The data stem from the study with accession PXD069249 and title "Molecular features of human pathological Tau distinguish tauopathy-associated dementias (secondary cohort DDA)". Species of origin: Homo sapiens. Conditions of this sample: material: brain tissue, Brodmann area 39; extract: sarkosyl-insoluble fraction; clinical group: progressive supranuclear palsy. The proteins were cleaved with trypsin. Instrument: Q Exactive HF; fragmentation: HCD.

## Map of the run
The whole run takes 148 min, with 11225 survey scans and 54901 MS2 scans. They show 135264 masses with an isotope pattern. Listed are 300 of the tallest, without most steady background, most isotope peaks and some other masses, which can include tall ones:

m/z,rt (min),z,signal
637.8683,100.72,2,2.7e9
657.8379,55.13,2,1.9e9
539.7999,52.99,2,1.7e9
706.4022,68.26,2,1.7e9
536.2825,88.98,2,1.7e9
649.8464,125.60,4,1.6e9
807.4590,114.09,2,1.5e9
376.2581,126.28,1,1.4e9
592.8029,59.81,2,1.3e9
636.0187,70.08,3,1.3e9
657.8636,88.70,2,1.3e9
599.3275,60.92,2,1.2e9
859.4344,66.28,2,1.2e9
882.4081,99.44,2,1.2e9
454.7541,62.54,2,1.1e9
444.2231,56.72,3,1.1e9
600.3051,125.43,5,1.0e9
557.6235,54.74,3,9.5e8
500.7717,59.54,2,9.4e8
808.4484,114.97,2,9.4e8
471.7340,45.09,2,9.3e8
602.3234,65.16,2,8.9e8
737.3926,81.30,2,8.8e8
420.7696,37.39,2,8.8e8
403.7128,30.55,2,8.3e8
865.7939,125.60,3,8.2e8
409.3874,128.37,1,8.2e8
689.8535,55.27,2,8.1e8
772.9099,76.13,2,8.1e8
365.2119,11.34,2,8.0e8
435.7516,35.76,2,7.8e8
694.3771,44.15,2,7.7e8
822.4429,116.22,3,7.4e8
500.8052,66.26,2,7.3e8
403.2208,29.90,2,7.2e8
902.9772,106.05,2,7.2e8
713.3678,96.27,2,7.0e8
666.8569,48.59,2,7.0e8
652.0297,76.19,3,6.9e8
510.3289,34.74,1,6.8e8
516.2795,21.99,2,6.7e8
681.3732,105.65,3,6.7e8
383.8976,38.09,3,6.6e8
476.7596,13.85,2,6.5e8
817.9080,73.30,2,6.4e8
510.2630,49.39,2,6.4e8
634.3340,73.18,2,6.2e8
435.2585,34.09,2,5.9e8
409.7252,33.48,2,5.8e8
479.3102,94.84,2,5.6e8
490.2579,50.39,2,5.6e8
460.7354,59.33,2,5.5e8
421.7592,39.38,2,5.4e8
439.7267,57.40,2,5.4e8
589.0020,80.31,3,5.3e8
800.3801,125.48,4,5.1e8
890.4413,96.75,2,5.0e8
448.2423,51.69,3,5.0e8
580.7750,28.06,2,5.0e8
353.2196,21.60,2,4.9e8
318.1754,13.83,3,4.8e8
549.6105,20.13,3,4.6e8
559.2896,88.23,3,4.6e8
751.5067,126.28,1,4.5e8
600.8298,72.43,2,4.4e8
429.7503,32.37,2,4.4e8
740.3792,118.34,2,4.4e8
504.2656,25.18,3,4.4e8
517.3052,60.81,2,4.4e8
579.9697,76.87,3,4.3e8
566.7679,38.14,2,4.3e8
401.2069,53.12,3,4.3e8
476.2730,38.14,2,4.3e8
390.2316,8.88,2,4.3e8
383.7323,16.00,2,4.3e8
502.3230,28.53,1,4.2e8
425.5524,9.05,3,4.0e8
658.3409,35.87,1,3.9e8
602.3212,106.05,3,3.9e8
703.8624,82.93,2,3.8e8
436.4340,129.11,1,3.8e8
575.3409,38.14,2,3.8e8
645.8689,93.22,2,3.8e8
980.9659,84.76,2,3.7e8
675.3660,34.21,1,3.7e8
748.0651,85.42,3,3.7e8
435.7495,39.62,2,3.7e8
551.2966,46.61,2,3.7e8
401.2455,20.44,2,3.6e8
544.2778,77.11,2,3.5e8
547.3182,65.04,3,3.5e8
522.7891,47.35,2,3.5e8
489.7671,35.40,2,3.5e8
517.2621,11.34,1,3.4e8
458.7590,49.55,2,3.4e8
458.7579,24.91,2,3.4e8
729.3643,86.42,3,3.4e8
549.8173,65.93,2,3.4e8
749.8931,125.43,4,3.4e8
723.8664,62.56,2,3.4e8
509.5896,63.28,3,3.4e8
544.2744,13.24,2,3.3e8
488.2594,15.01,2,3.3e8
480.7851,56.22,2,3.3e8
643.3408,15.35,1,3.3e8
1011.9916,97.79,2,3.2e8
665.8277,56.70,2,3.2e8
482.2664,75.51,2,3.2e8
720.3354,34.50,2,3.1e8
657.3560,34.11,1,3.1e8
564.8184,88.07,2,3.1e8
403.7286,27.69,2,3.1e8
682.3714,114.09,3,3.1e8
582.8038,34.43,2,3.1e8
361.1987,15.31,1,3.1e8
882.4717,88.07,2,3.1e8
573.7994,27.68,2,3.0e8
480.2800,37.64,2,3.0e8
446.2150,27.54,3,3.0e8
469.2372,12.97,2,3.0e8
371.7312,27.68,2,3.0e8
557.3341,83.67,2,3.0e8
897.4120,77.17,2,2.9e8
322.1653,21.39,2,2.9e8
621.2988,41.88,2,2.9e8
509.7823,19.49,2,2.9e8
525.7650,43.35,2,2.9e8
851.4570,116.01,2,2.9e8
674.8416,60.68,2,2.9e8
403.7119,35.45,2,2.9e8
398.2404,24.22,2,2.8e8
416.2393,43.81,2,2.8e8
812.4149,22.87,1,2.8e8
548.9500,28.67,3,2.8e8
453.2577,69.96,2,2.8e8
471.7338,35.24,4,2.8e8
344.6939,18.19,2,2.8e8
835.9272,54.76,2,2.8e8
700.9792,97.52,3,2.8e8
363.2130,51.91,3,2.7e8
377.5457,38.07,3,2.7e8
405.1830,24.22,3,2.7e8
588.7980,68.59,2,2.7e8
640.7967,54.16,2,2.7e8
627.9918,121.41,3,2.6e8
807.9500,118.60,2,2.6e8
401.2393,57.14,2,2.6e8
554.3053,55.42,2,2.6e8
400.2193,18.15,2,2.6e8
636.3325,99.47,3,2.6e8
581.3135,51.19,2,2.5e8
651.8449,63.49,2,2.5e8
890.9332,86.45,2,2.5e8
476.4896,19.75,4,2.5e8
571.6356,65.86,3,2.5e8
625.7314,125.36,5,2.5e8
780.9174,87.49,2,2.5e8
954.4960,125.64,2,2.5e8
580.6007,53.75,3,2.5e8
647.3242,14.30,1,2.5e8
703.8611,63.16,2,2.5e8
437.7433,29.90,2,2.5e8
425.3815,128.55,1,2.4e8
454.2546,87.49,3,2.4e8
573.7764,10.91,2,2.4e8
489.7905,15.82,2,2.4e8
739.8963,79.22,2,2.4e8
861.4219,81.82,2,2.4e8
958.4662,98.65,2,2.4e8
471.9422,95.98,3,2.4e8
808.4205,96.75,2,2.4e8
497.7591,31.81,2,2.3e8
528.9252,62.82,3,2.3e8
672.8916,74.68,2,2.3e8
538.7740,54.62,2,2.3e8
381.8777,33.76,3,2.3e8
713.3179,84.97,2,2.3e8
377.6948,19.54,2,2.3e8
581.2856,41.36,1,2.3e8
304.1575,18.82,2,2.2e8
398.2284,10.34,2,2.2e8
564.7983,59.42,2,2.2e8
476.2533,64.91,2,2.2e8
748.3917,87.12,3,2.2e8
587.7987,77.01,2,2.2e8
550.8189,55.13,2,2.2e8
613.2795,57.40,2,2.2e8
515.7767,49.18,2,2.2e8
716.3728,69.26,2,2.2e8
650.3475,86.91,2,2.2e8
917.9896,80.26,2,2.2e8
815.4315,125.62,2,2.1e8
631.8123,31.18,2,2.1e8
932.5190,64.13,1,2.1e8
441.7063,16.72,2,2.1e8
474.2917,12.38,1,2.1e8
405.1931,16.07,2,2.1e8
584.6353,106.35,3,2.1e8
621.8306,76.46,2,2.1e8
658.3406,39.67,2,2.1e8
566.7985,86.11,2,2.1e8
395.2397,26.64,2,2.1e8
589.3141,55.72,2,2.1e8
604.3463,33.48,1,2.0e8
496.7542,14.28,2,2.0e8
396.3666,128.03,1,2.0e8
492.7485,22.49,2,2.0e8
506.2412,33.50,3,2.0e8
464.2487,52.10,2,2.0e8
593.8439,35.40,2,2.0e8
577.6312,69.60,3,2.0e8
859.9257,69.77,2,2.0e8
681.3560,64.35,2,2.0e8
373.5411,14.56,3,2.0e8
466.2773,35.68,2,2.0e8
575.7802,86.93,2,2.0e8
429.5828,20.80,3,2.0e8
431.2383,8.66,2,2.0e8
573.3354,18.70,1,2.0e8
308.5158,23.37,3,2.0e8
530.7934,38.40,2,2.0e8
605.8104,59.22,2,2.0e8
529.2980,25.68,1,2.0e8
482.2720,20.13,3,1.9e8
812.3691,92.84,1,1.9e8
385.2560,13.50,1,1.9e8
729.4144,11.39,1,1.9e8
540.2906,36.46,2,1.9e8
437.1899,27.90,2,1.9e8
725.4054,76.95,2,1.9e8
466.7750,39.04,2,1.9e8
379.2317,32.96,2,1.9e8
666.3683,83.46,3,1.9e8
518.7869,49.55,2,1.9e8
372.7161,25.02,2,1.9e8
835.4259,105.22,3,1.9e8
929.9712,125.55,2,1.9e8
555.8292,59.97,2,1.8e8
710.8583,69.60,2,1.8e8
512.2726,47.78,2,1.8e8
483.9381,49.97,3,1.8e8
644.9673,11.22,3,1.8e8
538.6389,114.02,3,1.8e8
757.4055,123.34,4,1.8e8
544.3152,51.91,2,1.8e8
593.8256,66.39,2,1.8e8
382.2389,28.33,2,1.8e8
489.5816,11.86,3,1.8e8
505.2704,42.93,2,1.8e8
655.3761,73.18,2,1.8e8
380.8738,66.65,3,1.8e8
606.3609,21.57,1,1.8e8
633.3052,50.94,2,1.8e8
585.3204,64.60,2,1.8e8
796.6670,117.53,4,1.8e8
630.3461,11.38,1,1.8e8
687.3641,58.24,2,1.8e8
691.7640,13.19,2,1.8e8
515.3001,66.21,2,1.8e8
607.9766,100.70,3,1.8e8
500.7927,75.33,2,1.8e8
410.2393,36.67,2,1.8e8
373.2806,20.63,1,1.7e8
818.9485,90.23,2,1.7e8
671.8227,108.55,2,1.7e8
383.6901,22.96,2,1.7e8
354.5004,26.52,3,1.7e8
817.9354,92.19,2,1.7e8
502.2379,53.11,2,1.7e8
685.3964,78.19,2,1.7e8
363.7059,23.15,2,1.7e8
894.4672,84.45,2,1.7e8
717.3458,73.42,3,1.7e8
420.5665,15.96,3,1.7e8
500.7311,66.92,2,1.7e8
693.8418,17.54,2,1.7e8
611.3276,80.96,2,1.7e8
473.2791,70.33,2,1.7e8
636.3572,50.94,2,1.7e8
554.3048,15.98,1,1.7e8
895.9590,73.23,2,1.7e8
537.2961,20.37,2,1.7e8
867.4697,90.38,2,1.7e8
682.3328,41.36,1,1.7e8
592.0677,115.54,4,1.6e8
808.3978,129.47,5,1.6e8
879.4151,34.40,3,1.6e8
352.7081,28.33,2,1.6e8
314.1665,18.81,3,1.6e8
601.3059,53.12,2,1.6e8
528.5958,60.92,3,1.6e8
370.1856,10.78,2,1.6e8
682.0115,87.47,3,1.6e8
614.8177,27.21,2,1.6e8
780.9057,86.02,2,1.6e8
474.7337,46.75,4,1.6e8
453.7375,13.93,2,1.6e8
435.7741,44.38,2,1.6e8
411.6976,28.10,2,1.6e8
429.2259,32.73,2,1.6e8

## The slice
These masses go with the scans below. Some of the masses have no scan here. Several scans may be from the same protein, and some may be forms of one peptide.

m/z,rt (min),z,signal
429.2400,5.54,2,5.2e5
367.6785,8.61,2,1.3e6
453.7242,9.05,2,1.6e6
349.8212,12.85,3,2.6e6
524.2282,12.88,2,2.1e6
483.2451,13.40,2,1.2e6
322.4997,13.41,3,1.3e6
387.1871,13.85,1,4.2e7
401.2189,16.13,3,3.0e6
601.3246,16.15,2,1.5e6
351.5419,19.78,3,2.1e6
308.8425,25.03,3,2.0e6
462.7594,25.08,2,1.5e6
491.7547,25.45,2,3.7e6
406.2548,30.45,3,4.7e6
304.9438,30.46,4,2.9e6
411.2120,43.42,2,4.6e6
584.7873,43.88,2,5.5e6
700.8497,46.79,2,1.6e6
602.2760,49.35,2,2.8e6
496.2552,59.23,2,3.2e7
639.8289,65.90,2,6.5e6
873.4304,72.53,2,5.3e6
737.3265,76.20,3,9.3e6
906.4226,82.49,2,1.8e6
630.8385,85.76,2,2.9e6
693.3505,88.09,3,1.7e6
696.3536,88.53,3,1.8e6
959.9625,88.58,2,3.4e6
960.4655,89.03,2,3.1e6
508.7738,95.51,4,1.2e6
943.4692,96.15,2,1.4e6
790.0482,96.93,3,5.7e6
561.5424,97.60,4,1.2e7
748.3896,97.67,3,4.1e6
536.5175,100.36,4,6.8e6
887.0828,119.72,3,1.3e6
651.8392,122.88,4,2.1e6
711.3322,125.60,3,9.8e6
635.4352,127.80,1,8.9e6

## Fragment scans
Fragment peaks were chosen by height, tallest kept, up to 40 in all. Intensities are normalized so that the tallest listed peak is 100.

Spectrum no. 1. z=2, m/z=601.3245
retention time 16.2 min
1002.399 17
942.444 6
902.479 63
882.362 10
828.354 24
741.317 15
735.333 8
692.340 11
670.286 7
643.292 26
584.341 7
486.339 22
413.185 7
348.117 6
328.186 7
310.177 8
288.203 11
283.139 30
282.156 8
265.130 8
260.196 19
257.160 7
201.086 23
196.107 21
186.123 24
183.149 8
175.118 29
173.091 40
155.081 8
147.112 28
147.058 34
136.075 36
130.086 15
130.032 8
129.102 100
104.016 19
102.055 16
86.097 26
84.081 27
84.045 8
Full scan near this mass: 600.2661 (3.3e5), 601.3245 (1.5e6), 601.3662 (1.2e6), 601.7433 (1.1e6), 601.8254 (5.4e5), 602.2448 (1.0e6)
Candidates: {"NGKPITSEDIK": 0.90}
Source protein: ATP-dependent 6-phosphofructokinase, muscle type (PFKM, P08237)
What each peak is: imm E-18 84.05 | imm K-17 84.08 | imm L/I 86.10 | imm E 102.06 | y1-18 129.10 | y1-17 130.09 | y1 147.11 | y2 260.20 | b3-18 282.16 | b3-17 283.14 | int(PITSED) 643.29 | y6 692.34 | y8 902.48 | b9 942.44

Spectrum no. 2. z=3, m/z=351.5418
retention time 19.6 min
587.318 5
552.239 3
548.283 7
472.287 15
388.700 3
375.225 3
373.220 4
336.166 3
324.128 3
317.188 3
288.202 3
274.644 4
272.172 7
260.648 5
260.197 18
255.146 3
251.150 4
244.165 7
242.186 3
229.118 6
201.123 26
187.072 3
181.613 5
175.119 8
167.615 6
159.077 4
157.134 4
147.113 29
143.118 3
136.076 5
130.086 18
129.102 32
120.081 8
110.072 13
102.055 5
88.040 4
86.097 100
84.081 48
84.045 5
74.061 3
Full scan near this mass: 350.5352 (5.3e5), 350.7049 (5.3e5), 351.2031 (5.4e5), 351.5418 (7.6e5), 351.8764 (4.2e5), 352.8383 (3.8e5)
Candidates: {"KIHGEIDIK": 0.99}
Source protein: Synapsin-1 (SYN1, P17600)
What each peak is: y1^2 74.06 | imm E-18 84.05 | imm K-17 84.08 | imm L/I 86.10 | imm D 88.04 | imm E 102.06 | imm H 110.07 | y1-18 129.10 | y1-17 130.09 | y1 147.11 | int(GE-28) 159.08 | b3-17^2 181.61 | int(GE) 187.07 | int(ID-28) 201.12 | int(ID) 229.12 | b2 242.19 | int(IH) 251.15 | y2 260.20 | b5-17^2 274.64 | int(HGE) 324.13 | y3 375.23 | b7-17^2 388.70 | b5-17 548.28

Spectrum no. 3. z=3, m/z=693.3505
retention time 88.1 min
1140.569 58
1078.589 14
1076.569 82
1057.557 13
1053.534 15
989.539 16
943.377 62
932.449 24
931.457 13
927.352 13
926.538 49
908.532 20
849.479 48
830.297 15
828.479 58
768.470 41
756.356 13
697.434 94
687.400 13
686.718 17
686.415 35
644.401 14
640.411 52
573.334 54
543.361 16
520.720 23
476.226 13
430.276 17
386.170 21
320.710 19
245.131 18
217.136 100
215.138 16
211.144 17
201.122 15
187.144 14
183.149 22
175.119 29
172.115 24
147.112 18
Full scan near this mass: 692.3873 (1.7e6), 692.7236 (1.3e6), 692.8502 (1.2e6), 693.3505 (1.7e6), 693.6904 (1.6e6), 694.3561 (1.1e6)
Candidates: {"QRYEKMTSGM[Oxidation]YLGEIVR with an M+1 precursor": 0.90}
Source protein: Hexokinase HKDC1 (HKDC1, Q2TB90)
What each peak is: y1 175.12 | y5 573.33 | y6 686.42 | y7 849.48 | y9-64 989.54 | y9 1053.53 | y10-64 1076.57 | y10 1140.57

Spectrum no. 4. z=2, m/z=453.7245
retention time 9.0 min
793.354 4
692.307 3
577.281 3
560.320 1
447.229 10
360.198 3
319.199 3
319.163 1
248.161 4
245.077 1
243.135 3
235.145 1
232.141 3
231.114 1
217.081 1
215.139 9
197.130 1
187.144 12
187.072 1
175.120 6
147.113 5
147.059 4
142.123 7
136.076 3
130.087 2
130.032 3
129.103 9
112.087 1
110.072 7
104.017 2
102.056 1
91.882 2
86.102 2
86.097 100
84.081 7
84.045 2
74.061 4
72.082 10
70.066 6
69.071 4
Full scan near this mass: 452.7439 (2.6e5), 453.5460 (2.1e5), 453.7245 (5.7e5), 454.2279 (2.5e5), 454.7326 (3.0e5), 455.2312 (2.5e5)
Candidates: {"ITDEEATK": 0.99}
Source protein: ATP-dependent 6-phosphofructokinase, muscle type (PFKM, P08237)
What each peak is: imm T 74.06 | imm E-18 84.05 | imm K-17 84.08 | imm L/I 86.10 | imm E 102.06 | y1-18 129.10 | y1-17 130.09 | y1 147.11 | a2 187.14 | b2-18 197.13 | b2 215.14 | int(TD) 217.08 | int(DE) 245.08 | y2 248.16 | y3 319.20 | y5 577.28 | y6 692.31 | y7 793.35

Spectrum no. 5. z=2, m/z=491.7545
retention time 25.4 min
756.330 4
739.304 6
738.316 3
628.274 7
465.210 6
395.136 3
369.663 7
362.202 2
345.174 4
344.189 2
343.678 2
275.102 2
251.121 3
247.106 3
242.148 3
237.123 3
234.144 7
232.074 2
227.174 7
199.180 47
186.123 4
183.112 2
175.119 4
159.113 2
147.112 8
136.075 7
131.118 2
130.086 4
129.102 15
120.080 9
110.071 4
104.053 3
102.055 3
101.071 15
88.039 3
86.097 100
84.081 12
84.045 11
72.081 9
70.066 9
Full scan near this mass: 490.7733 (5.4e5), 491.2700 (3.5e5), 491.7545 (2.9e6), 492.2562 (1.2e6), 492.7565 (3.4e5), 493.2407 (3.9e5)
Candidates: {"LIQYCQSK": 0.99}
Source protein: Aldo-keto reductase family 1 member B1 (AKR1B1, P15121)
What each peak is: imm Q-17 84.05 | imm K-17 84.08 | imm L/I 86.10 | imm Q 101.07 | y1-18 129.10 | y1-17 130.09 | imm Y 136.08 | y1 147.11 | a2 199.18 | b2 227.17 | int(CQ) 232.07 | y2 234.14 | int(IQ) 242.15 | y3-18 344.19 | y3-17 345.17 | y3 362.20 | y6-18^2 369.66 | int(QYC) 395.14 | y4 465.21 | y5 628.27 | y6-18 738.32 | y6-17 739.30 | y6 756.33

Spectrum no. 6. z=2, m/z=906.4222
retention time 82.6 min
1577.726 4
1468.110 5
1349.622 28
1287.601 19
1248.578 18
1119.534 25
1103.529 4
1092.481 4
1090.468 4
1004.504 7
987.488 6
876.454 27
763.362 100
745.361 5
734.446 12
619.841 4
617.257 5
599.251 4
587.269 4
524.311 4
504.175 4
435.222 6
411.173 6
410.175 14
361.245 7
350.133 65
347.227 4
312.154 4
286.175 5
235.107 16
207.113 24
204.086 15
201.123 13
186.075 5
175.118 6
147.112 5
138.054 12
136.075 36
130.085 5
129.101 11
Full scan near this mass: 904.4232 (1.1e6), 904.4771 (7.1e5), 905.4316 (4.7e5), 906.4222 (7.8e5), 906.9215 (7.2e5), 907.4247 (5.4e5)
Candidates: {"YADLTEDQLPSCESLK": 0.99}
Source protein: Phosphoglycerate mutase 1 (PGAM1, P18669)
What each peak is: y1-18 129.10 | y1-17 130.09 | imm Y 136.08 | y1 147.11 | int(SL) 201.12 | a2 207.11 | b2 235.11 | y3 347.23 | b3 350.13 | int(PSCES) 504.18 | int(PSCESL) 617.26 | y7-18 745.36 | y7 763.36 | y8 876.45 | y9-17 987.49 | y9 1004.50 | y10 1119.53 | y11 1248.58 | y12 1349.62 | y14 1577.73

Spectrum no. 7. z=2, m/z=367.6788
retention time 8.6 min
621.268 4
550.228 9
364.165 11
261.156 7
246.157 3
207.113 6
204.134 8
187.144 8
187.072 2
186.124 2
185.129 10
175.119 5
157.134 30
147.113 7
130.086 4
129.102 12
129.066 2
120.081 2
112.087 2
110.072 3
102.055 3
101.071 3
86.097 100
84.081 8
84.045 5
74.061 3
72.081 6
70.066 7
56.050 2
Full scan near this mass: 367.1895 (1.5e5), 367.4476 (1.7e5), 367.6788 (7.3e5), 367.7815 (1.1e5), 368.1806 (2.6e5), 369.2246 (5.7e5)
Candidates: {"LAGECGGK": 0.99}
Source protein: Delta-1-pyrroline-5-carboxylate dehydrogenase, mitochondrial (ALDH4A1, P30038)
What each peak is: imm E-18 84.05 | imm K-17 84.08 | imm L/I 86.10 | int(AG-28) 101.07 | imm E 102.06 | int(AG) 129.07 | y1-18 129.10 | y1-17 130.09 | y1 147.11 | a2 157.13 | b2 185.13 | y2-18 186.12 | int(GE) 187.07 | y2 204.13 | y3 261.16 | y4 364.17 | y6 550.23 | y7 621.27

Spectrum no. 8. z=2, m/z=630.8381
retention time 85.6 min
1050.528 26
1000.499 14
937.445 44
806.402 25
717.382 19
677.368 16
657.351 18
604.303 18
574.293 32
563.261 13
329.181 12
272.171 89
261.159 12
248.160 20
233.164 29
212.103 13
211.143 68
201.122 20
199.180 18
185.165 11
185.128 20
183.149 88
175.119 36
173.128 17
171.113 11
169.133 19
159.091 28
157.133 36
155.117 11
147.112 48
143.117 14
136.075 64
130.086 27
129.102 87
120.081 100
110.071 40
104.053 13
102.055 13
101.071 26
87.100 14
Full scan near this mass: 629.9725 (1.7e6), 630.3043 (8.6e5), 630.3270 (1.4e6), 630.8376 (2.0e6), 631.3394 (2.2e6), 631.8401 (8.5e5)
Candidates: {"LPLMECVQVTK": 0.99}
Source protein: ATP-dependent 6-phosphofructokinase, muscle type (PFKM, P08237)
What each peak is: imm Q 101.07 | imm E 102.06 | imm M 104.05 | y1-18 129.10 | y1-17 130.09 | y1 147.11 | a2 183.15 | b2 211.14 | y2 248.16 | int(QVT) 329.18 | y10^2 574.29 | y6 677.37 | y7 806.40 | y8 937.45 | y9 1050.53

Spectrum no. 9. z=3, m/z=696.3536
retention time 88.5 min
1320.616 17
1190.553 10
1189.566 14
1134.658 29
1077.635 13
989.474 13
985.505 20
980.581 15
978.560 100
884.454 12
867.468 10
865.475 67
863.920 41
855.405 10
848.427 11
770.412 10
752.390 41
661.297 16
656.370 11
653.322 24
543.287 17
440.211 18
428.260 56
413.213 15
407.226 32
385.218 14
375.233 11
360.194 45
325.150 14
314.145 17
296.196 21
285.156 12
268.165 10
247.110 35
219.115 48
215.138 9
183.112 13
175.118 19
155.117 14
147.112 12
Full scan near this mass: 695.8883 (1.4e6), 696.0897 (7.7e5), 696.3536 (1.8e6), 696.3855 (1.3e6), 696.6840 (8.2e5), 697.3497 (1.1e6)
Candidates: {"KACADATLSQITNNIDPVGR": 0.90}
Source protein: Guanine nucleotide-binding protein G(I)/G(S)/G(T) subunit beta-1 (GNB1, P62873)
What each peak is: y1 175.12 | b2-17 183.11 | y4 428.26 | int(NIDP) 440.21 | y5 543.29 | y6 656.37 | b7 661.30 | y7 770.41 | y16-18^2 848.43 | y8 884.45 | y9 985.51 | b10 989.47
Looks chimeric with: GAQGVILVYDVTR (2+, m/z 695.89): b4 314.15 | y3 375.23 | b5 413.21 | y5 653.32 | y6 752.39 | y7 865.48 | y8 978.56

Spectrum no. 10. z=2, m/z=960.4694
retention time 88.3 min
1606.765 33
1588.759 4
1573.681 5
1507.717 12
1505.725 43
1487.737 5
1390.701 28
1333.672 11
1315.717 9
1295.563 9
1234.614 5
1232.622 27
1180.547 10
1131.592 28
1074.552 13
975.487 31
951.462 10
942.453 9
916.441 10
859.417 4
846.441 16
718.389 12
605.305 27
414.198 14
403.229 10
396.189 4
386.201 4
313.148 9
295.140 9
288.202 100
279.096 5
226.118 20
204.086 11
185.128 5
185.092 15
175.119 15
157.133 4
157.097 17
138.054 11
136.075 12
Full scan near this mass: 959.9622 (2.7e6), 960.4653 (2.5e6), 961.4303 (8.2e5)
Candidates: {"SPQTN[Deamidated]GTTGVEQICVDIR with an M+1 precursor": 0.90}
Source protein: Isoform 4 of Neuronal membrane glycoprotein M6-b (GPM6B, Q13491-4) (or a close relative)
What each peak is: a2 157.10 | y1 175.12 | b2 185.09 | int(PQ) 226.12 | y2 288.20 | b3-18 295.14 | b3 313.15 | y3-17 386.20 | b4-18 396.19 | y3 403.23 | b4 414.20 | y5 605.31 | y6 718.39 | y7 846.44 | y16-17^2 859.42 | y17^2 916.44 | y8 975.49 | y9 1074.55 | y10 1131.59 | y11 1232.62 | y12 1333.67 | y13 1390.70 | y14 1505.73 | y15-18 1588.76 | y15 1606.77

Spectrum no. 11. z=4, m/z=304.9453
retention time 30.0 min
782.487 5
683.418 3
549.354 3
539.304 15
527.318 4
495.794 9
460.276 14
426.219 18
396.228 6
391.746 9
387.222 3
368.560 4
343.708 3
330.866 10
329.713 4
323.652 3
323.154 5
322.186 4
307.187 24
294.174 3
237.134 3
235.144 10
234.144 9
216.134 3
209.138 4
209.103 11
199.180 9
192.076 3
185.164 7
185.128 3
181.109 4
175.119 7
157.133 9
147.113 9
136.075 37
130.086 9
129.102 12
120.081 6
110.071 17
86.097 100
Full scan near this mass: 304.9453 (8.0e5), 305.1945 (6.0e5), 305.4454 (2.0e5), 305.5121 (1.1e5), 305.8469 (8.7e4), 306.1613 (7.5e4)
Candidates: {"LLAHVRPPVSK": 0.90}
Source protein: ATP-dependent 6-phosphofructokinase, muscle type (PFKM, P08237)
What each peak is: imm L/I 86.10 | imm H 110.07 | y1-18 129.10 | y1-17 130.09 | y1 147.11 | int(LA-28) 157.13 | int(AH-28) 181.11 | int(LA) 185.13 | a2 199.18 | int(AH) 209.10 | int(HV-28) 209.14 | y2-18 216.13 | y2 234.14 | int(HV) 237.13 | y8^3 307.19 | int(LAH) 322.19 | y9^3 330.87 | y10^3 368.56 | y7^2 391.75 | y8^2 460.28 | y9^2 495.79 | y5 527.32 | y6 683.42 | y7 782.49

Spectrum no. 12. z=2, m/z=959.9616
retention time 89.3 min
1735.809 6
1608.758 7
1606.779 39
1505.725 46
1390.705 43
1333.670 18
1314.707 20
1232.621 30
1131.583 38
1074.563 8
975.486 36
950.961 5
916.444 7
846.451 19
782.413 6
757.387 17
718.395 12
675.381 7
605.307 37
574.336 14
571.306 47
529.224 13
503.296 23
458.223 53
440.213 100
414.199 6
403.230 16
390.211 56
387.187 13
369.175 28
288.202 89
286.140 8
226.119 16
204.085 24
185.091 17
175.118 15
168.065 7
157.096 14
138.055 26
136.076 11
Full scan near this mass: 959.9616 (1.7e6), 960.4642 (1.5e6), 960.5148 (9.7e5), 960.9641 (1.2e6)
Candidates: {"SPQTN[Deamidated]GTTGVEQICVDIR": 0.99}
Source protein: Isoform 4 of Neuronal membrane glycoprotein M6-b (GPM6B, Q13491-4) (or a close relative)
What each peak is: a2 157.10 | y1 175.12 | b2 185.09 | int(PQ) 226.12 | int(GVE) 286.14 | y2 288.20 | int(TGVE) 387.19 | y3 403.23 | b4 414.20 | b5 529.22 | y5 605.31 | y6 718.40 | y7 846.45 | y17^2 916.44 | precursor-18^2 950.96 | y8 975.49 | y9 1074.56 | y10 1131.58 | y11 1232.62 | y12 1333.67 | y13 1390.71 | y14 1505.73 | y15 1606.78

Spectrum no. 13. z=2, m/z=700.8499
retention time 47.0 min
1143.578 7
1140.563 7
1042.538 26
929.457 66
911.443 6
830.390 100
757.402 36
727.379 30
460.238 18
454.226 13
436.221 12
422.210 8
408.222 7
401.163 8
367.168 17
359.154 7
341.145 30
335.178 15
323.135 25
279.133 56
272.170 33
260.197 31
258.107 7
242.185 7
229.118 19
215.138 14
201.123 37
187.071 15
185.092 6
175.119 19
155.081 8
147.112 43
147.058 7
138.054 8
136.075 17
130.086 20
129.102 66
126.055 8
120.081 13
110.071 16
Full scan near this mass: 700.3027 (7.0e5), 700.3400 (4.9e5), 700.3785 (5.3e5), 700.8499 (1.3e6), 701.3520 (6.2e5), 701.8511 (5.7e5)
Candidates: {"EGATLVCGGNQVPR": 0.99}
Source protein: Cytosolic 10-formyltetrahydrofolate dehydrogenase (ALDH1L1, O75891)
What each peak is: y1 175.12 | b2 187.07 | b3 258.11 | y2 272.17 | b4-18 341.15 | b4 359.15 | b5-18 454.23 | y7 727.38 | y8 830.39 | y9 929.46 | y10 1042.54 | y11 1143.58

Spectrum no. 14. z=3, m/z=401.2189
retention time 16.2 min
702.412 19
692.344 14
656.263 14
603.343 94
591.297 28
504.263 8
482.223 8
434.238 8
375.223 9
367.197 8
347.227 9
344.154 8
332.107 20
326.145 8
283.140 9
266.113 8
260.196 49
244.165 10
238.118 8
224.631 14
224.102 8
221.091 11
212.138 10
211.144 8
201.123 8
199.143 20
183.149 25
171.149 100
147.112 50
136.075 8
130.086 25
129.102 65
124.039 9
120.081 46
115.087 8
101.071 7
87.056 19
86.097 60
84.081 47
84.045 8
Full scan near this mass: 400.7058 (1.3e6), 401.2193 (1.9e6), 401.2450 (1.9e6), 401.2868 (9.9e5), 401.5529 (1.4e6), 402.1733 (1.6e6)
Same neutral mass as scan 1, in a different charge state and at about the same time. Shared peaks include scan 1's y1, y2 and y6.
Candidates: {"NGKPITSEDIK": 0.99}
Source protein: ATP-dependent 6-phosphofructokinase, muscle type (PFKM, P08237)
What each peak is: imm E-18 84.05 | imm K-17 84.08 | imm L/I 86.10 | a1 87.06 | y1-18 129.10 | y1-17 130.09 | y1 147.11 | y2 260.20 | b3-17 283.14 | int(SED) 332.11 | y3 375.22 | y4 504.26 | y5 591.30 | y6 692.34

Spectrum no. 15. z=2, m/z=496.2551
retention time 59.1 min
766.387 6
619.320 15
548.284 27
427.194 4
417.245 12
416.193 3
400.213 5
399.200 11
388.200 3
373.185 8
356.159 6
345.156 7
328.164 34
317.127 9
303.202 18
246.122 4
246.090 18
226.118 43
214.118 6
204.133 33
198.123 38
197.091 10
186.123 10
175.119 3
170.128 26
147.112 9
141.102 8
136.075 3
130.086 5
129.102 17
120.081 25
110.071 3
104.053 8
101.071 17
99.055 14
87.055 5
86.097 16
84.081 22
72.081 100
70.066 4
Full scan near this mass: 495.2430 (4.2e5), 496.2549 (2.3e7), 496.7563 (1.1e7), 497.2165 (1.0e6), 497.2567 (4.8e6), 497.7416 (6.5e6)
Candidates: no confident match

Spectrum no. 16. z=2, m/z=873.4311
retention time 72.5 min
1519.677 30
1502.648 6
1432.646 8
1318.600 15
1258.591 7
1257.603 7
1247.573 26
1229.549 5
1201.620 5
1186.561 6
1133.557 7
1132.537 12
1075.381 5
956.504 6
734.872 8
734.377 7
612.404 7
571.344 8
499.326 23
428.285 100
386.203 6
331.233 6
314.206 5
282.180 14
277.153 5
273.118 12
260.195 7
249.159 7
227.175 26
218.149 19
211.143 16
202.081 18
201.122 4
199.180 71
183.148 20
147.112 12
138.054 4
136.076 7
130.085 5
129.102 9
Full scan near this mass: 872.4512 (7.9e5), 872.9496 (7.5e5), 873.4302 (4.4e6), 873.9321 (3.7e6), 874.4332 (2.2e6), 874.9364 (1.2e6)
Candidates: unknown

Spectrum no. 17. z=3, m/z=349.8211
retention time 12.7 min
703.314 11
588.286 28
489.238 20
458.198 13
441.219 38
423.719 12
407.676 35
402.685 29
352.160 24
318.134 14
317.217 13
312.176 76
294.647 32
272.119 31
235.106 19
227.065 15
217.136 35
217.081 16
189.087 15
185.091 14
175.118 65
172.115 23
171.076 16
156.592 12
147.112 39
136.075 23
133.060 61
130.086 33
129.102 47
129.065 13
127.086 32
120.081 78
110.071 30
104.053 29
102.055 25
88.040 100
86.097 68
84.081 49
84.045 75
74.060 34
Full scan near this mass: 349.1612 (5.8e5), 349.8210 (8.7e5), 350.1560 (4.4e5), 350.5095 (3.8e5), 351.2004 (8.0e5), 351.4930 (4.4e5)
Candidates: {"DQTDFEHR": 0.99}
Source protein: ATP-dependent 6-phosphofructokinase, muscle type (PFKM, P08237)
What each peak is: imm T 74.06 | imm E-18 84.05 | a1 88.04 | imm E 102.06 | imm H 110.07 | imm F 120.08 | y2^2 156.59 | y1 175.12 | int(TD-28) 189.09 | int(TD) 217.08 | b2-17 227.07 | y4^2 294.65 | y2 312.18 | y5^2 352.16 | y6^2 402.69 | y3 441.22 | y7-17^2 458.20 | y4 588.29 | y5 703.31

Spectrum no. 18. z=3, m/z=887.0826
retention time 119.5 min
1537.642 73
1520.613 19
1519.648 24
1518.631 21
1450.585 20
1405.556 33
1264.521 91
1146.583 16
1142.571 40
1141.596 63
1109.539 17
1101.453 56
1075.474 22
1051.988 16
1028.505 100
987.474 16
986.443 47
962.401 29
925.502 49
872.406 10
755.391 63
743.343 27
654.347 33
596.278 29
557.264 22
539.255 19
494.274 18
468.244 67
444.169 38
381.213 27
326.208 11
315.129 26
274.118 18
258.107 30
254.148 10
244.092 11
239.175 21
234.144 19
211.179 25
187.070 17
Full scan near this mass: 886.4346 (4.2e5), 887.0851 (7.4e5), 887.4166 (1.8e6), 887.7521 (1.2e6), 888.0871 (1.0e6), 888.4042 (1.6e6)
Candidates: {"ADQELMTYSHDNIICGITSVSFSK": 0.99}
Source protein: Guanine nucleotide-binding protein G(I)/G(S)/G(T) subunit beta-1 (GNB1, P62873)
What each peak is: b2 187.07 | y2 234.14 | int(DQ) 244.09 | int(QE) 258.11 | b3 315.13 | y3 381.21 | b4 444.17 | y4 468.24 | b5-18 539.26 | b5 557.26 | y6 654.35 | y7 755.39 | y9 925.50 | y10 1028.51 | y19^2 1051.99 | y11 1141.60 | b12 1405.56 | b13 1518.63 | b13 isotope 1519.65

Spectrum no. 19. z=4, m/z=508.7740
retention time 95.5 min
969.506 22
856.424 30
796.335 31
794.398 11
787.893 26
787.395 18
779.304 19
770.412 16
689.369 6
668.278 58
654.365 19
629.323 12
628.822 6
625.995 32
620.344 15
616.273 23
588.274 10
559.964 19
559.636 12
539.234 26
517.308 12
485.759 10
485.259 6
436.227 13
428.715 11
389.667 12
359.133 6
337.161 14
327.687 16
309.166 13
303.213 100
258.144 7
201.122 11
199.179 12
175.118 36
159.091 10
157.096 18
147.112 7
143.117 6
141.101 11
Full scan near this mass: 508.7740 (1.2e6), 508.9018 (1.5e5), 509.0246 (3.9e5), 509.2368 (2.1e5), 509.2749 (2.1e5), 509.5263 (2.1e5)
Candidates: {"GVAGAHGLLC[Propionamide]LLSDHVDKR": 0.75}
Source protein: Glyoxylate reductase/hydroxypyruvate reductase (GRHPR, Q9UBQ7), if the peptide is right
What each peak is: b2 157.10 | y1 175.12 | int(LS) 201.12 | y2 303.21 | y5^2 327.69 | int(AGAH) 337.16 | y7^2 428.72 | y8^2 485.26 | y4 517.31 | y14^3 559.64 | y17^3 626.00 | y10^2 628.82 | y5 654.37 | y13^2 770.41 | y7 856.42 | y8 969.51

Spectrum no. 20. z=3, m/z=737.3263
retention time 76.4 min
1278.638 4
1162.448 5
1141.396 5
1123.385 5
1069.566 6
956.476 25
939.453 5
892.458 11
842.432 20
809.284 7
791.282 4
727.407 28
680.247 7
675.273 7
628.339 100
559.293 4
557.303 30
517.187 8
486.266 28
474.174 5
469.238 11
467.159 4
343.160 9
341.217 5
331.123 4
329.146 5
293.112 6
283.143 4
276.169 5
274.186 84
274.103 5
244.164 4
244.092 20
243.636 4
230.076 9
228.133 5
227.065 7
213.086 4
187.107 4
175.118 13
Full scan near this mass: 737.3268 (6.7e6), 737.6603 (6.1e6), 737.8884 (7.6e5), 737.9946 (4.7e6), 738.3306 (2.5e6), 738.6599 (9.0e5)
Candidates: {"DQSGEYEC[Propionamide]SALNDVAAPDVR": 0.70}
Source protein: Opioid-binding protein/cell adhesion molecule (OPCML, Q14982), if the peptide is right
What each peak is: y1 175.12 | int(PD) 213.09 | b2-17 227.07 | int(LN) 228.13 | int(ND) 230.08 | y4^2 243.64 | b2 244.09 | int(SGE) 274.10 | y2 274.19 | int(EY) 293.11 | int(NDV) 329.15 | b3 331.12 | int(LND) 343.16 | int(YEC[Propionamide]) 467.16 | y4-17 469.24 | y4 486.27 | b5 517.19 | y5 557.30 | y6 628.34 | b6 680.25 | y7 727.41 | b7-18 791.28 | b7 809.28 | y8 842.43 | y9-17 939.45 | y9 956.48 | y10 1069.57 | b10-18 1123.39 | b10 1141.40

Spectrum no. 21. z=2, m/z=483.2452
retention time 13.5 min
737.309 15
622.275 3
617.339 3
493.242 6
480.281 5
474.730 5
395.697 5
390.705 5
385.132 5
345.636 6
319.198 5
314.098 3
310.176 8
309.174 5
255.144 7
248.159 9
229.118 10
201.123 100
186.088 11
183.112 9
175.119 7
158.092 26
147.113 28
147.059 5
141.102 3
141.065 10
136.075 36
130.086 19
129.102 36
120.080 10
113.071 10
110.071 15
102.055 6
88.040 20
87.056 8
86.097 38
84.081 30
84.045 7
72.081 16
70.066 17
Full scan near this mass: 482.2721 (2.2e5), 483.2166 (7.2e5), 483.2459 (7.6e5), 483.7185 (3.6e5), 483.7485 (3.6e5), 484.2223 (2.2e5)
Candidates: {"NAYHAVYK": 0.99}
Source protein: Nck-associated protein 1 (NCKAP1, Q9Y2A7)
What each peak is: imm V 72.08 | imm K-17 84.08 | a1 87.06 | imm H 110.07 | y1-18 129.10 | y1-17 130.09 | imm Y 136.08 | y1 147.11 | a2 158.09 | b2 186.09 | y5^2 309.17 | y2 310.18 | y6^2 390.71 | precursor-17^2 474.73 | y4 480.28 | y5 617.34

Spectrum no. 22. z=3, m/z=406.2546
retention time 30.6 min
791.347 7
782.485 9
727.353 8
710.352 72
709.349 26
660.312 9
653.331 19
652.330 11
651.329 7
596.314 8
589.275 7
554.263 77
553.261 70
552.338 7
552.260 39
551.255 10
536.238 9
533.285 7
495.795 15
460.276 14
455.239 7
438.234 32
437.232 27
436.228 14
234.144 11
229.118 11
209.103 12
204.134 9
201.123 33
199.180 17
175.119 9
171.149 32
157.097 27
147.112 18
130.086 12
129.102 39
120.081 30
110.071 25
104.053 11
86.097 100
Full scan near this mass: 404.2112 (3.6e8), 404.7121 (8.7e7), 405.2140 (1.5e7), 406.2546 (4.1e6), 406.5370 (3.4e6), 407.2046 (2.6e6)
Same neutral mass as scan 11, in a different charge state. The peaks in common include scan 11's y1, y2, y7, y8^2 and y9^2.
Candidates: {"LLAHVRPPVSK": 0.99}
Source protein: ATP-dependent 6-phosphofructokinase, muscle type (PFKM, P08237)
What each peak is: imm L/I 86.10 | imm H 110.07 | y1-18 129.10 | y1-17 130.09 | y1 147.11 | a2 199.18 | y2 234.14 | y8^2 460.28 | y9^2 495.80 | y10^2 552.34 | y7 782.49

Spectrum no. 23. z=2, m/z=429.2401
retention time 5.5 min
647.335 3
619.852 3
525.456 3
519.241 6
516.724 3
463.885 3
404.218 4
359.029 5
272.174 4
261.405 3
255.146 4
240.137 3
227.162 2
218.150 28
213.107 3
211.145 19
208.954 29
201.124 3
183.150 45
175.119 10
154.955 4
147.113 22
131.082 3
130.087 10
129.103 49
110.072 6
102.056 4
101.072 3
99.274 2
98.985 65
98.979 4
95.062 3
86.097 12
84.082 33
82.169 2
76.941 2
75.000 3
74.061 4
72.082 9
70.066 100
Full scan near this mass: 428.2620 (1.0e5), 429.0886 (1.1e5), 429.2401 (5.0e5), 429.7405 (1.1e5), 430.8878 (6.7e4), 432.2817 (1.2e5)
Candidates: {"PLKDGEAK": 0.99}
Source protein: V-type proton ATPase catalytic subunit A (ATP6V1A, P38606)
What each peak is: imm P 70.07 | imm K-17 84.08 | imm L/I 86.10 | imm E 102.06 | y1-18 129.10 | y1-17 130.09 | y1 147.11 | a2 183.15 | y2-17 201.12 | b2 211.15 | y2 218.15 | y4 404.22 | y5 519.24 | y6 647.34

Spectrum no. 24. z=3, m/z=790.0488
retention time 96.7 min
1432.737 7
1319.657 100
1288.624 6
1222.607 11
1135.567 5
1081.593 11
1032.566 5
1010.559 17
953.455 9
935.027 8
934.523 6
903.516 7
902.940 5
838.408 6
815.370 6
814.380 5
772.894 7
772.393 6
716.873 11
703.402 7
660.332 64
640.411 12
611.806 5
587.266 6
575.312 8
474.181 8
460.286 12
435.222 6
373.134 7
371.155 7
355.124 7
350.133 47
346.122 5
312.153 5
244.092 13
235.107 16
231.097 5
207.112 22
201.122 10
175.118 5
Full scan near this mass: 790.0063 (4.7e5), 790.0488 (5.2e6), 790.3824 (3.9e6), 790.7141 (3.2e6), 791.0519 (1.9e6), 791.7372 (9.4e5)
Relative to scan 6, this peptide measures about 556.29 Da heavier. Recurring here: that scan's b2 and b3. Shifted by that mass: scan 6's y1 to 703.40 (y6 here), y3 to 903.52 (y8 here), y7 to 1319.66 (y12 here), y8 to 1432.74 (y13 here).
Candidates: {"YADLTEDQLPSCESLKDTIAR": 0.99}
Source protein: Phosphoglycerate mutase 1 (PGAM1, P18669)
What each peak is: y1 175.12 | int(SL) 201.12 | a2 207.11 | int(TE) 231.10 | b2 235.11 | int(DQ) 244.09 | int(TED) 346.12 | b3 350.13 | int(EDQ-18) 355.12 | int(EDQ) 373.13 | y4 460.29 | int(TEDQ) 474.18 | y5 575.31 | y11^2 611.81 | y12^2 660.33 | y6 703.40 | y13^2 716.87 | y14-17^2 772.39 | y14-17^2 isotope 772.89 | y15^2 838.41 | y16^2 902.94 | y8 903.52 | y17^2 953.46 | y9 1032.57 | y10 1135.57 | y11 1222.61 | y12 1319.66 | y13 1432.74

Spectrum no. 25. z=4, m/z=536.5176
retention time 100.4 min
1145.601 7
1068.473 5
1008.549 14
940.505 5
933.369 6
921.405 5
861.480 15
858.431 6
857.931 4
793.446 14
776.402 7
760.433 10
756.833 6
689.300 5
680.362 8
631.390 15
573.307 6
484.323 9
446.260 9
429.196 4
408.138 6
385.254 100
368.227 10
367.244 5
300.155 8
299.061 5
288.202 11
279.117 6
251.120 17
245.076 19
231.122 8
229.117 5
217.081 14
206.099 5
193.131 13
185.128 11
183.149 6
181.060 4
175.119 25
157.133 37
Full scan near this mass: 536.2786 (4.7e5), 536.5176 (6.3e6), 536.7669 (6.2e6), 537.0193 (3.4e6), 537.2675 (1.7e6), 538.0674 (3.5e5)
Candidates: {"ALDEYYDKHFTEFVPLR": 0.99}
Source protein: V-type proton ATPase catalytic subunit A (ATP6V1A, P38606)
What each peak is: a2 157.13 | y1 175.12 | b2 185.13 | y3^2 193.13 | int(DE-28) 217.08 | int(LD) 229.12 | int(DE) 245.08 | y2 288.20 | b3 300.16 | y3-18 367.24 | y3-17 368.23 | y3 385.25 | int(DEY) 408.14 | b4 429.20 | y4 484.32 | y9^2 573.31 | y5 631.39 | b12^2 756.83 | y6 760.43 | y12^2 776.40 | y13^2 857.93 | y13^2 isotope 858.43 | y7 861.48 | y8 1008.55 | y9 1145.60

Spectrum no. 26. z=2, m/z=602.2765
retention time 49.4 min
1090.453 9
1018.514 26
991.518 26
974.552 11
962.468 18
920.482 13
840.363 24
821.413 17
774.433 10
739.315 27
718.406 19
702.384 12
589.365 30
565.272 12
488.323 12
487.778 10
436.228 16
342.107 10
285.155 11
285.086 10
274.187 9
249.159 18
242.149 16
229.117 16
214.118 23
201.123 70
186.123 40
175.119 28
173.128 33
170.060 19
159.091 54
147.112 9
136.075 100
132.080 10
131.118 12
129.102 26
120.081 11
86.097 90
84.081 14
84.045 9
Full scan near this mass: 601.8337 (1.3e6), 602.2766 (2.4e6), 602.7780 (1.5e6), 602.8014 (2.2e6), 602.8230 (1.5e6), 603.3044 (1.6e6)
Candidates: {"VTYTEFCQGR": 0.90}
Source protein: RNA N(6)-adenosine-methyltransferase METTL16 (METTL16, Q86W50)
What each peak is: imm E-18 84.05 | imm F 120.08 | imm Y 136.08 | a2 173.13 | y1 175.12 | b2 201.12 | y6 739.32 | y7 840.36
Looks chimeric with: NVAVTVEYGPR (2+, m/z 602.82): b2 214.12 | b3 285.16 | y7 821.41 | y8 920.48 | y9 991.52

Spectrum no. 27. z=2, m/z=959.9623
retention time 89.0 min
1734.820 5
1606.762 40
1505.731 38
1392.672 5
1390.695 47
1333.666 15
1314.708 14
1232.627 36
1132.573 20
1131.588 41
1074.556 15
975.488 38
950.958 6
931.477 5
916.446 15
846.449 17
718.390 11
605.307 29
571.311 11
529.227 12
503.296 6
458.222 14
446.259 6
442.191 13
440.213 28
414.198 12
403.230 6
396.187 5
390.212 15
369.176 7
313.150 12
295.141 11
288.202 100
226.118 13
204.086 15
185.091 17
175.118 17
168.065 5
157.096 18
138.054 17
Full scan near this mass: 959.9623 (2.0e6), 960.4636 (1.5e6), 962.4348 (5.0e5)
The same precursor as scan 12 and at about the same time. Shared peaks include scan 12's y9, y10, y11, y12, y13, y14, y15 and y17^2.
Candidates: {"SPQTN[Deamidated]GTTGVEQICVDIR": 0.99}
Source protein: Isoform 4 of Neuronal membrane glycoprotein M6-b (GPM6B, Q13491-4) (or a close relative)
What each peak is: a2 157.10 | y1 175.12 | b2 185.09 | int(PQ) 226.12 | y2 288.20 | b3-18 295.14 | b3 313.15 | b4-18 396.19 | y3 403.23 | b4 414.20 | int(PQTN[Deamidated]) 442.19 | b5 529.23 | y5 605.31 | y6 718.39 | y7 846.45 | y17^2 916.45 | precursor-18^2 950.96 | y8 975.49 | y9 1074.56 | y10 1131.59 | y11 1232.63 | y12 1333.67 | y13 1390.70 | y14 1505.73 | y15 1606.76 | y16 1734.82

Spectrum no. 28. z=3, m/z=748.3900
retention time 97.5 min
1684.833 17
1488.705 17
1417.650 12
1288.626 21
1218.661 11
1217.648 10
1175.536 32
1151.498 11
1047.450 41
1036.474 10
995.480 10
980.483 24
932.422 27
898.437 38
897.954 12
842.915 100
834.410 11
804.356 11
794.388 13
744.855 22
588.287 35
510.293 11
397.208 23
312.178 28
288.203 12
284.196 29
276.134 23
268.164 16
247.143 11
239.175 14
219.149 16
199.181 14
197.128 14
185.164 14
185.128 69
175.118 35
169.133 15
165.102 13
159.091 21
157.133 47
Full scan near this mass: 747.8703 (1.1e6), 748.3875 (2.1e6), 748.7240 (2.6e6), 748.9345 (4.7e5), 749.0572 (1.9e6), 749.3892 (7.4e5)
Against scan 17, the neutral mass is about 1195.71 Da heavier. Recurring here: scan 17's y1, y2 and y4.
Candidates: {"ALVFQPVAELKDQTDFEHR": 0.99}
Source protein: ATP-dependent 6-phosphofructokinase, muscle type (PFKM, P08237)
What each peak is: a2 157.13 | int(PV-28) 169.13 | y1 175.12 | b2 185.13 | int(PV) 197.13 | int(VF-28) 219.15 | int(VF) 247.14 | int(PVA) 268.16 | int(FQ) 276.13 | b3 284.20 | y2 312.18 | int(PVAE) 397.21 | int(PVAEL) 510.29 | y4 588.29 | y12^2 744.86 | y13^2 794.39 | y6 804.36 | y14-17^2 834.41 | y14^2 842.92 | y15-17^2 898.44 | y7 932.42 | y16^2 980.48 | y8 1047.45 | y9 1175.54 | y10 1288.63 | y12 1488.71 | y14 1684.83

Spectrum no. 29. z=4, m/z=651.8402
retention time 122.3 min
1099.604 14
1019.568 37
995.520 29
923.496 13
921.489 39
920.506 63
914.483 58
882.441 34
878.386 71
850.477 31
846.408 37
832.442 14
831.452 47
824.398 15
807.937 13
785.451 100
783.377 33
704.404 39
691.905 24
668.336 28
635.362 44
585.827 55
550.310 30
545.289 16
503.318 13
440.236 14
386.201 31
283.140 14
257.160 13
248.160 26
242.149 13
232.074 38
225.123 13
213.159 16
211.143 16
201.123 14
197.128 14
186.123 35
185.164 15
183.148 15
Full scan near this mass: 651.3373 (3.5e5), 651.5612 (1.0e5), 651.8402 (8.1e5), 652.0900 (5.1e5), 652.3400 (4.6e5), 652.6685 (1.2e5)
Candidates: {"SKEEAFDAICQLVAGKEPANVGVTK": 0.90}
Source protein: Tubulin polymerization-promoting protein family member 3 (TPPP3, Q9BW30)
What each peak is: y2 248.16 | int(AGK) 257.16 | int(PAN) 283.14 | int(AGKE) 386.20 | y5 503.32 | y11^2 550.31 | y12^2 585.83 | y13^2 635.36 | y14^2 691.91 | y8 785.45 | b8 878.39 | y9 914.48 | y11 1099.60
Looks chimeric with: LQQELDDLLVDLDHQR (3+, m/z 650.67): b2 242.15 | y3 440.24 | y6 783.38 | y7 882.44 | y8 995.52

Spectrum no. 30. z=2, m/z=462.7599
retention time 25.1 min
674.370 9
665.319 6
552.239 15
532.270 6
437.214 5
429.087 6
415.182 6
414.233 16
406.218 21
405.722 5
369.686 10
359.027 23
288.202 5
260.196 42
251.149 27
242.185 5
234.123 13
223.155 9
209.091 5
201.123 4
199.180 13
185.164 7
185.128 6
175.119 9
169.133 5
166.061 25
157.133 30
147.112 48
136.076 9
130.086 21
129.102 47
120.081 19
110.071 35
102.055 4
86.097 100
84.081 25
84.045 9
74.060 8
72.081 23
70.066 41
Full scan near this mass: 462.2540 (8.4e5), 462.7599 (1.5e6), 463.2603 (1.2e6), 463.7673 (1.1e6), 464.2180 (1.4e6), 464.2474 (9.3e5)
Candidates: {"IHGEIDIK": 0.99}
Source protein: Synapsin-1 (SYN1, P17600)
What each peak is: imm E-18 84.05 | imm K-17 84.08 | imm L/I 86.10 | imm E 102.06 | imm H 110.07 | y1-18 129.10 | y1-17 130.09 | y1 147.11 | a2 223.16 | y2-18 242.19 | b2 251.15 | y2 260.20 | y7^2 406.22 | int(GEID) 415.18 | b4 437.21 | b6 665.32 | y6 674.37

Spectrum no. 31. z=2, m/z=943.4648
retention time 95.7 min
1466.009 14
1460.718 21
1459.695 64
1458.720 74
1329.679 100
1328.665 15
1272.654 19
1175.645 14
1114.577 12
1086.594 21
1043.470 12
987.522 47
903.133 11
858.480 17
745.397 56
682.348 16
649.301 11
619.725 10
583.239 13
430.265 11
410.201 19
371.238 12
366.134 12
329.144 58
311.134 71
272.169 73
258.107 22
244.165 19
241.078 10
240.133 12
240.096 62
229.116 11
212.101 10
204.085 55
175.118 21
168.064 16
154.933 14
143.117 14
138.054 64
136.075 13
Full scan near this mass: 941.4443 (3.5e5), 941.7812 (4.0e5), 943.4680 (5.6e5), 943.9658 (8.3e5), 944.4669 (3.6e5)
Candidates: {"EQAVEGGEVELSC[Propionamide]LVPR": 0.70}
Source protein: Cell adhesion molecule 4 (CADM4, Q8NFZ8), if the peptide is right
What each peak is: y1 175.12 | int(VE) 229.12 | b2-18 240.10 | b2-17 241.08 | b2 258.11 | y2 272.17 | b3-18 311.13 | b3 329.14 | y3 371.24 | b4-18 410.20 | y6 745.40 | y7 858.48 | y8 987.52 | y9 1086.59 | y11 1272.65 | y12 1329.68 | y13 1458.72

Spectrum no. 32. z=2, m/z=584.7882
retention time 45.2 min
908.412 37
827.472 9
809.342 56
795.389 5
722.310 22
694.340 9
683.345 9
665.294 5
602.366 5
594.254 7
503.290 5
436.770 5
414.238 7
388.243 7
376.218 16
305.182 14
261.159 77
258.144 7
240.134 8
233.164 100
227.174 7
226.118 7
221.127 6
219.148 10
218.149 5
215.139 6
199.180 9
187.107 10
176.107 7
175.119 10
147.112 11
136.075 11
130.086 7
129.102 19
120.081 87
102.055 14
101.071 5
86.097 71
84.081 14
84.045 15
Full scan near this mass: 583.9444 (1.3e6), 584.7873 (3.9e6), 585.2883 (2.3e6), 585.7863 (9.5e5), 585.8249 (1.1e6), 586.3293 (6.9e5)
Candidates: {"LFVSGACDASAK": 0.99}
Source protein: Guanine nucleotide-binding protein G(I)/G(S)/G(T) subunit beta-1 (GNB1, P62873)
What each peak is: imm K-17 84.08 | imm L/I 86.10 | imm F 120.08 | y1-18 129.10 | y1-17 130.09 | y1 147.11 | int(VS) 187.11 | y2 218.15 | a2 233.16 | b2 261.16 | y3 305.18 | y4 376.22 | y6 594.25 | y7 665.29 | y8 722.31 | y9 809.34 | y10 908.41

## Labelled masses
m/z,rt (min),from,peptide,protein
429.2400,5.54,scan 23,PLKDGEAK,ATP6V1A
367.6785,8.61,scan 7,LAGECGGK,ALDH4A1
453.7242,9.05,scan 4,ITDEEATK,PFKM
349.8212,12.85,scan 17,DQTDFEHR,PFKM
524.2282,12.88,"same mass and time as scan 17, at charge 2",DQTDFEHR,PFKM
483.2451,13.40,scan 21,NAYHAVYK,NCKAP1
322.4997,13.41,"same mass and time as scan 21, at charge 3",NAYHAVYK,NCKAP1
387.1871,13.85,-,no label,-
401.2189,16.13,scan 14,NGKPITSEDIK,PFKM
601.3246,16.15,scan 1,NGKPITSEDIK,PFKM
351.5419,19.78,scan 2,KIHGEIDIK,SYN1
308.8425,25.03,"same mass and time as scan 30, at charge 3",IHGEIDIK,SYN1
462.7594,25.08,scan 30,IHGEIDIK,SYN1
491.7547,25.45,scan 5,LIQYCQSK,AKR1B1
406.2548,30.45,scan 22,LLAHVRPPVSK,PFKM
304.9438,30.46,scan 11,LLAHVRPPVSK,PFKM
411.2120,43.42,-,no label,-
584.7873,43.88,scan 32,LFVSGACDASAK,GNB1
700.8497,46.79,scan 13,EGATLVCGGNQVPR,ALDH1L1
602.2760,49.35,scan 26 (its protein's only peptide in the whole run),VTYTEFCQGR,METTL16 (rests on one peptide)
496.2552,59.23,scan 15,no label,-
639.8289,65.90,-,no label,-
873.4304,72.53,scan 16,no label,-
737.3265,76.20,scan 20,DQSGEYEC[Propionamide]SALNDVAAPDVR (uncertain),"OPCML, if the peptide is right"
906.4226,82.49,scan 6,YADLTEDQLPSCESLK,PGAM1
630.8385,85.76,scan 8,LPLMECVQVTK,PFKM
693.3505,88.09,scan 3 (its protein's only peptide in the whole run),QRYEKMTSGM[Oxidation]YLGEIVR with an M+1 precursor,HKDC1 (rests on one peptide)
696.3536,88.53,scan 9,KACADATLSQITNNIDPVGR,GNB1
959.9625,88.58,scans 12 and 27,SPQTN[Deamidated]GTTGVEQICVDIR,GPM6B (or a close relative)
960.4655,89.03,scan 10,SPQTN[Deamidated]GTTGVEQICVDIR with an M+1 precursor,GPM6B (or a close relative)
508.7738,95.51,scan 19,GVAGAHGLLC[Propionamide]LLSDHVDKR (uncertain),"GRHPR, if the peptide is right"
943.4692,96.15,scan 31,EQAVEGGEVELSC[Propionamide]LVPR (uncertain),"CADM4, if the peptide is right"
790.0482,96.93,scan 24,YADLTEDQLPSCESLKDTIAR,PGAM1
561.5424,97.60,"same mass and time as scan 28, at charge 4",ALVFQPVAELKDQTDFEHR,PFKM
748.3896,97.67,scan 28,ALVFQPVAELKDQTDFEHR,PFKM
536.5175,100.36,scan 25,ALDEYYDKHFTEFVPLR,ATP6V1A
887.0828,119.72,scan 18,ADQELMTYSHDNIICGITSVSFSK,GNB1
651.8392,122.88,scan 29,SKEEAFDAICQLVAGKEPANVGVTK,TPPP3
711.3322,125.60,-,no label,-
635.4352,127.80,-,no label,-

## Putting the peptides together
- Scans 1, 4, 8, 11, 14, 17, 22 and 28: 6 peptides of ATP-dependent 6-phosphofructokinase, muscle type (PFKM, P08237). These scans cover residues 145-152, 270-280, 346-356, 387-397 and 717-735 of its 780 residues.
- Scans 2 and 30: 2 peptides of Synapsin-1 (SYN1, P17600). These scans cover residues 134-142 of its 705 residues.
- Scans 6 and 24: 2 peptides of Phosphoglycerate mutase 1 (PGAM1, P18669). These scans cover residues 142-162 of its 254 residues.
- Scans 9, 18 and 32: 3 peptides of Guanine nucleotide-binding protein G(I)/G(S)/G(T) subunit beta-1 (GNB1, P62873). These scans cover residues 23-42, 198-209 and 257-280 of its 340 residues.
- Scans 23 and 25: 2 peptides of V-type proton ATPase catalytic subunit A (ATP6V1A, P38606). These scans cover residues 460-476 and 589-596 of its 617 residues.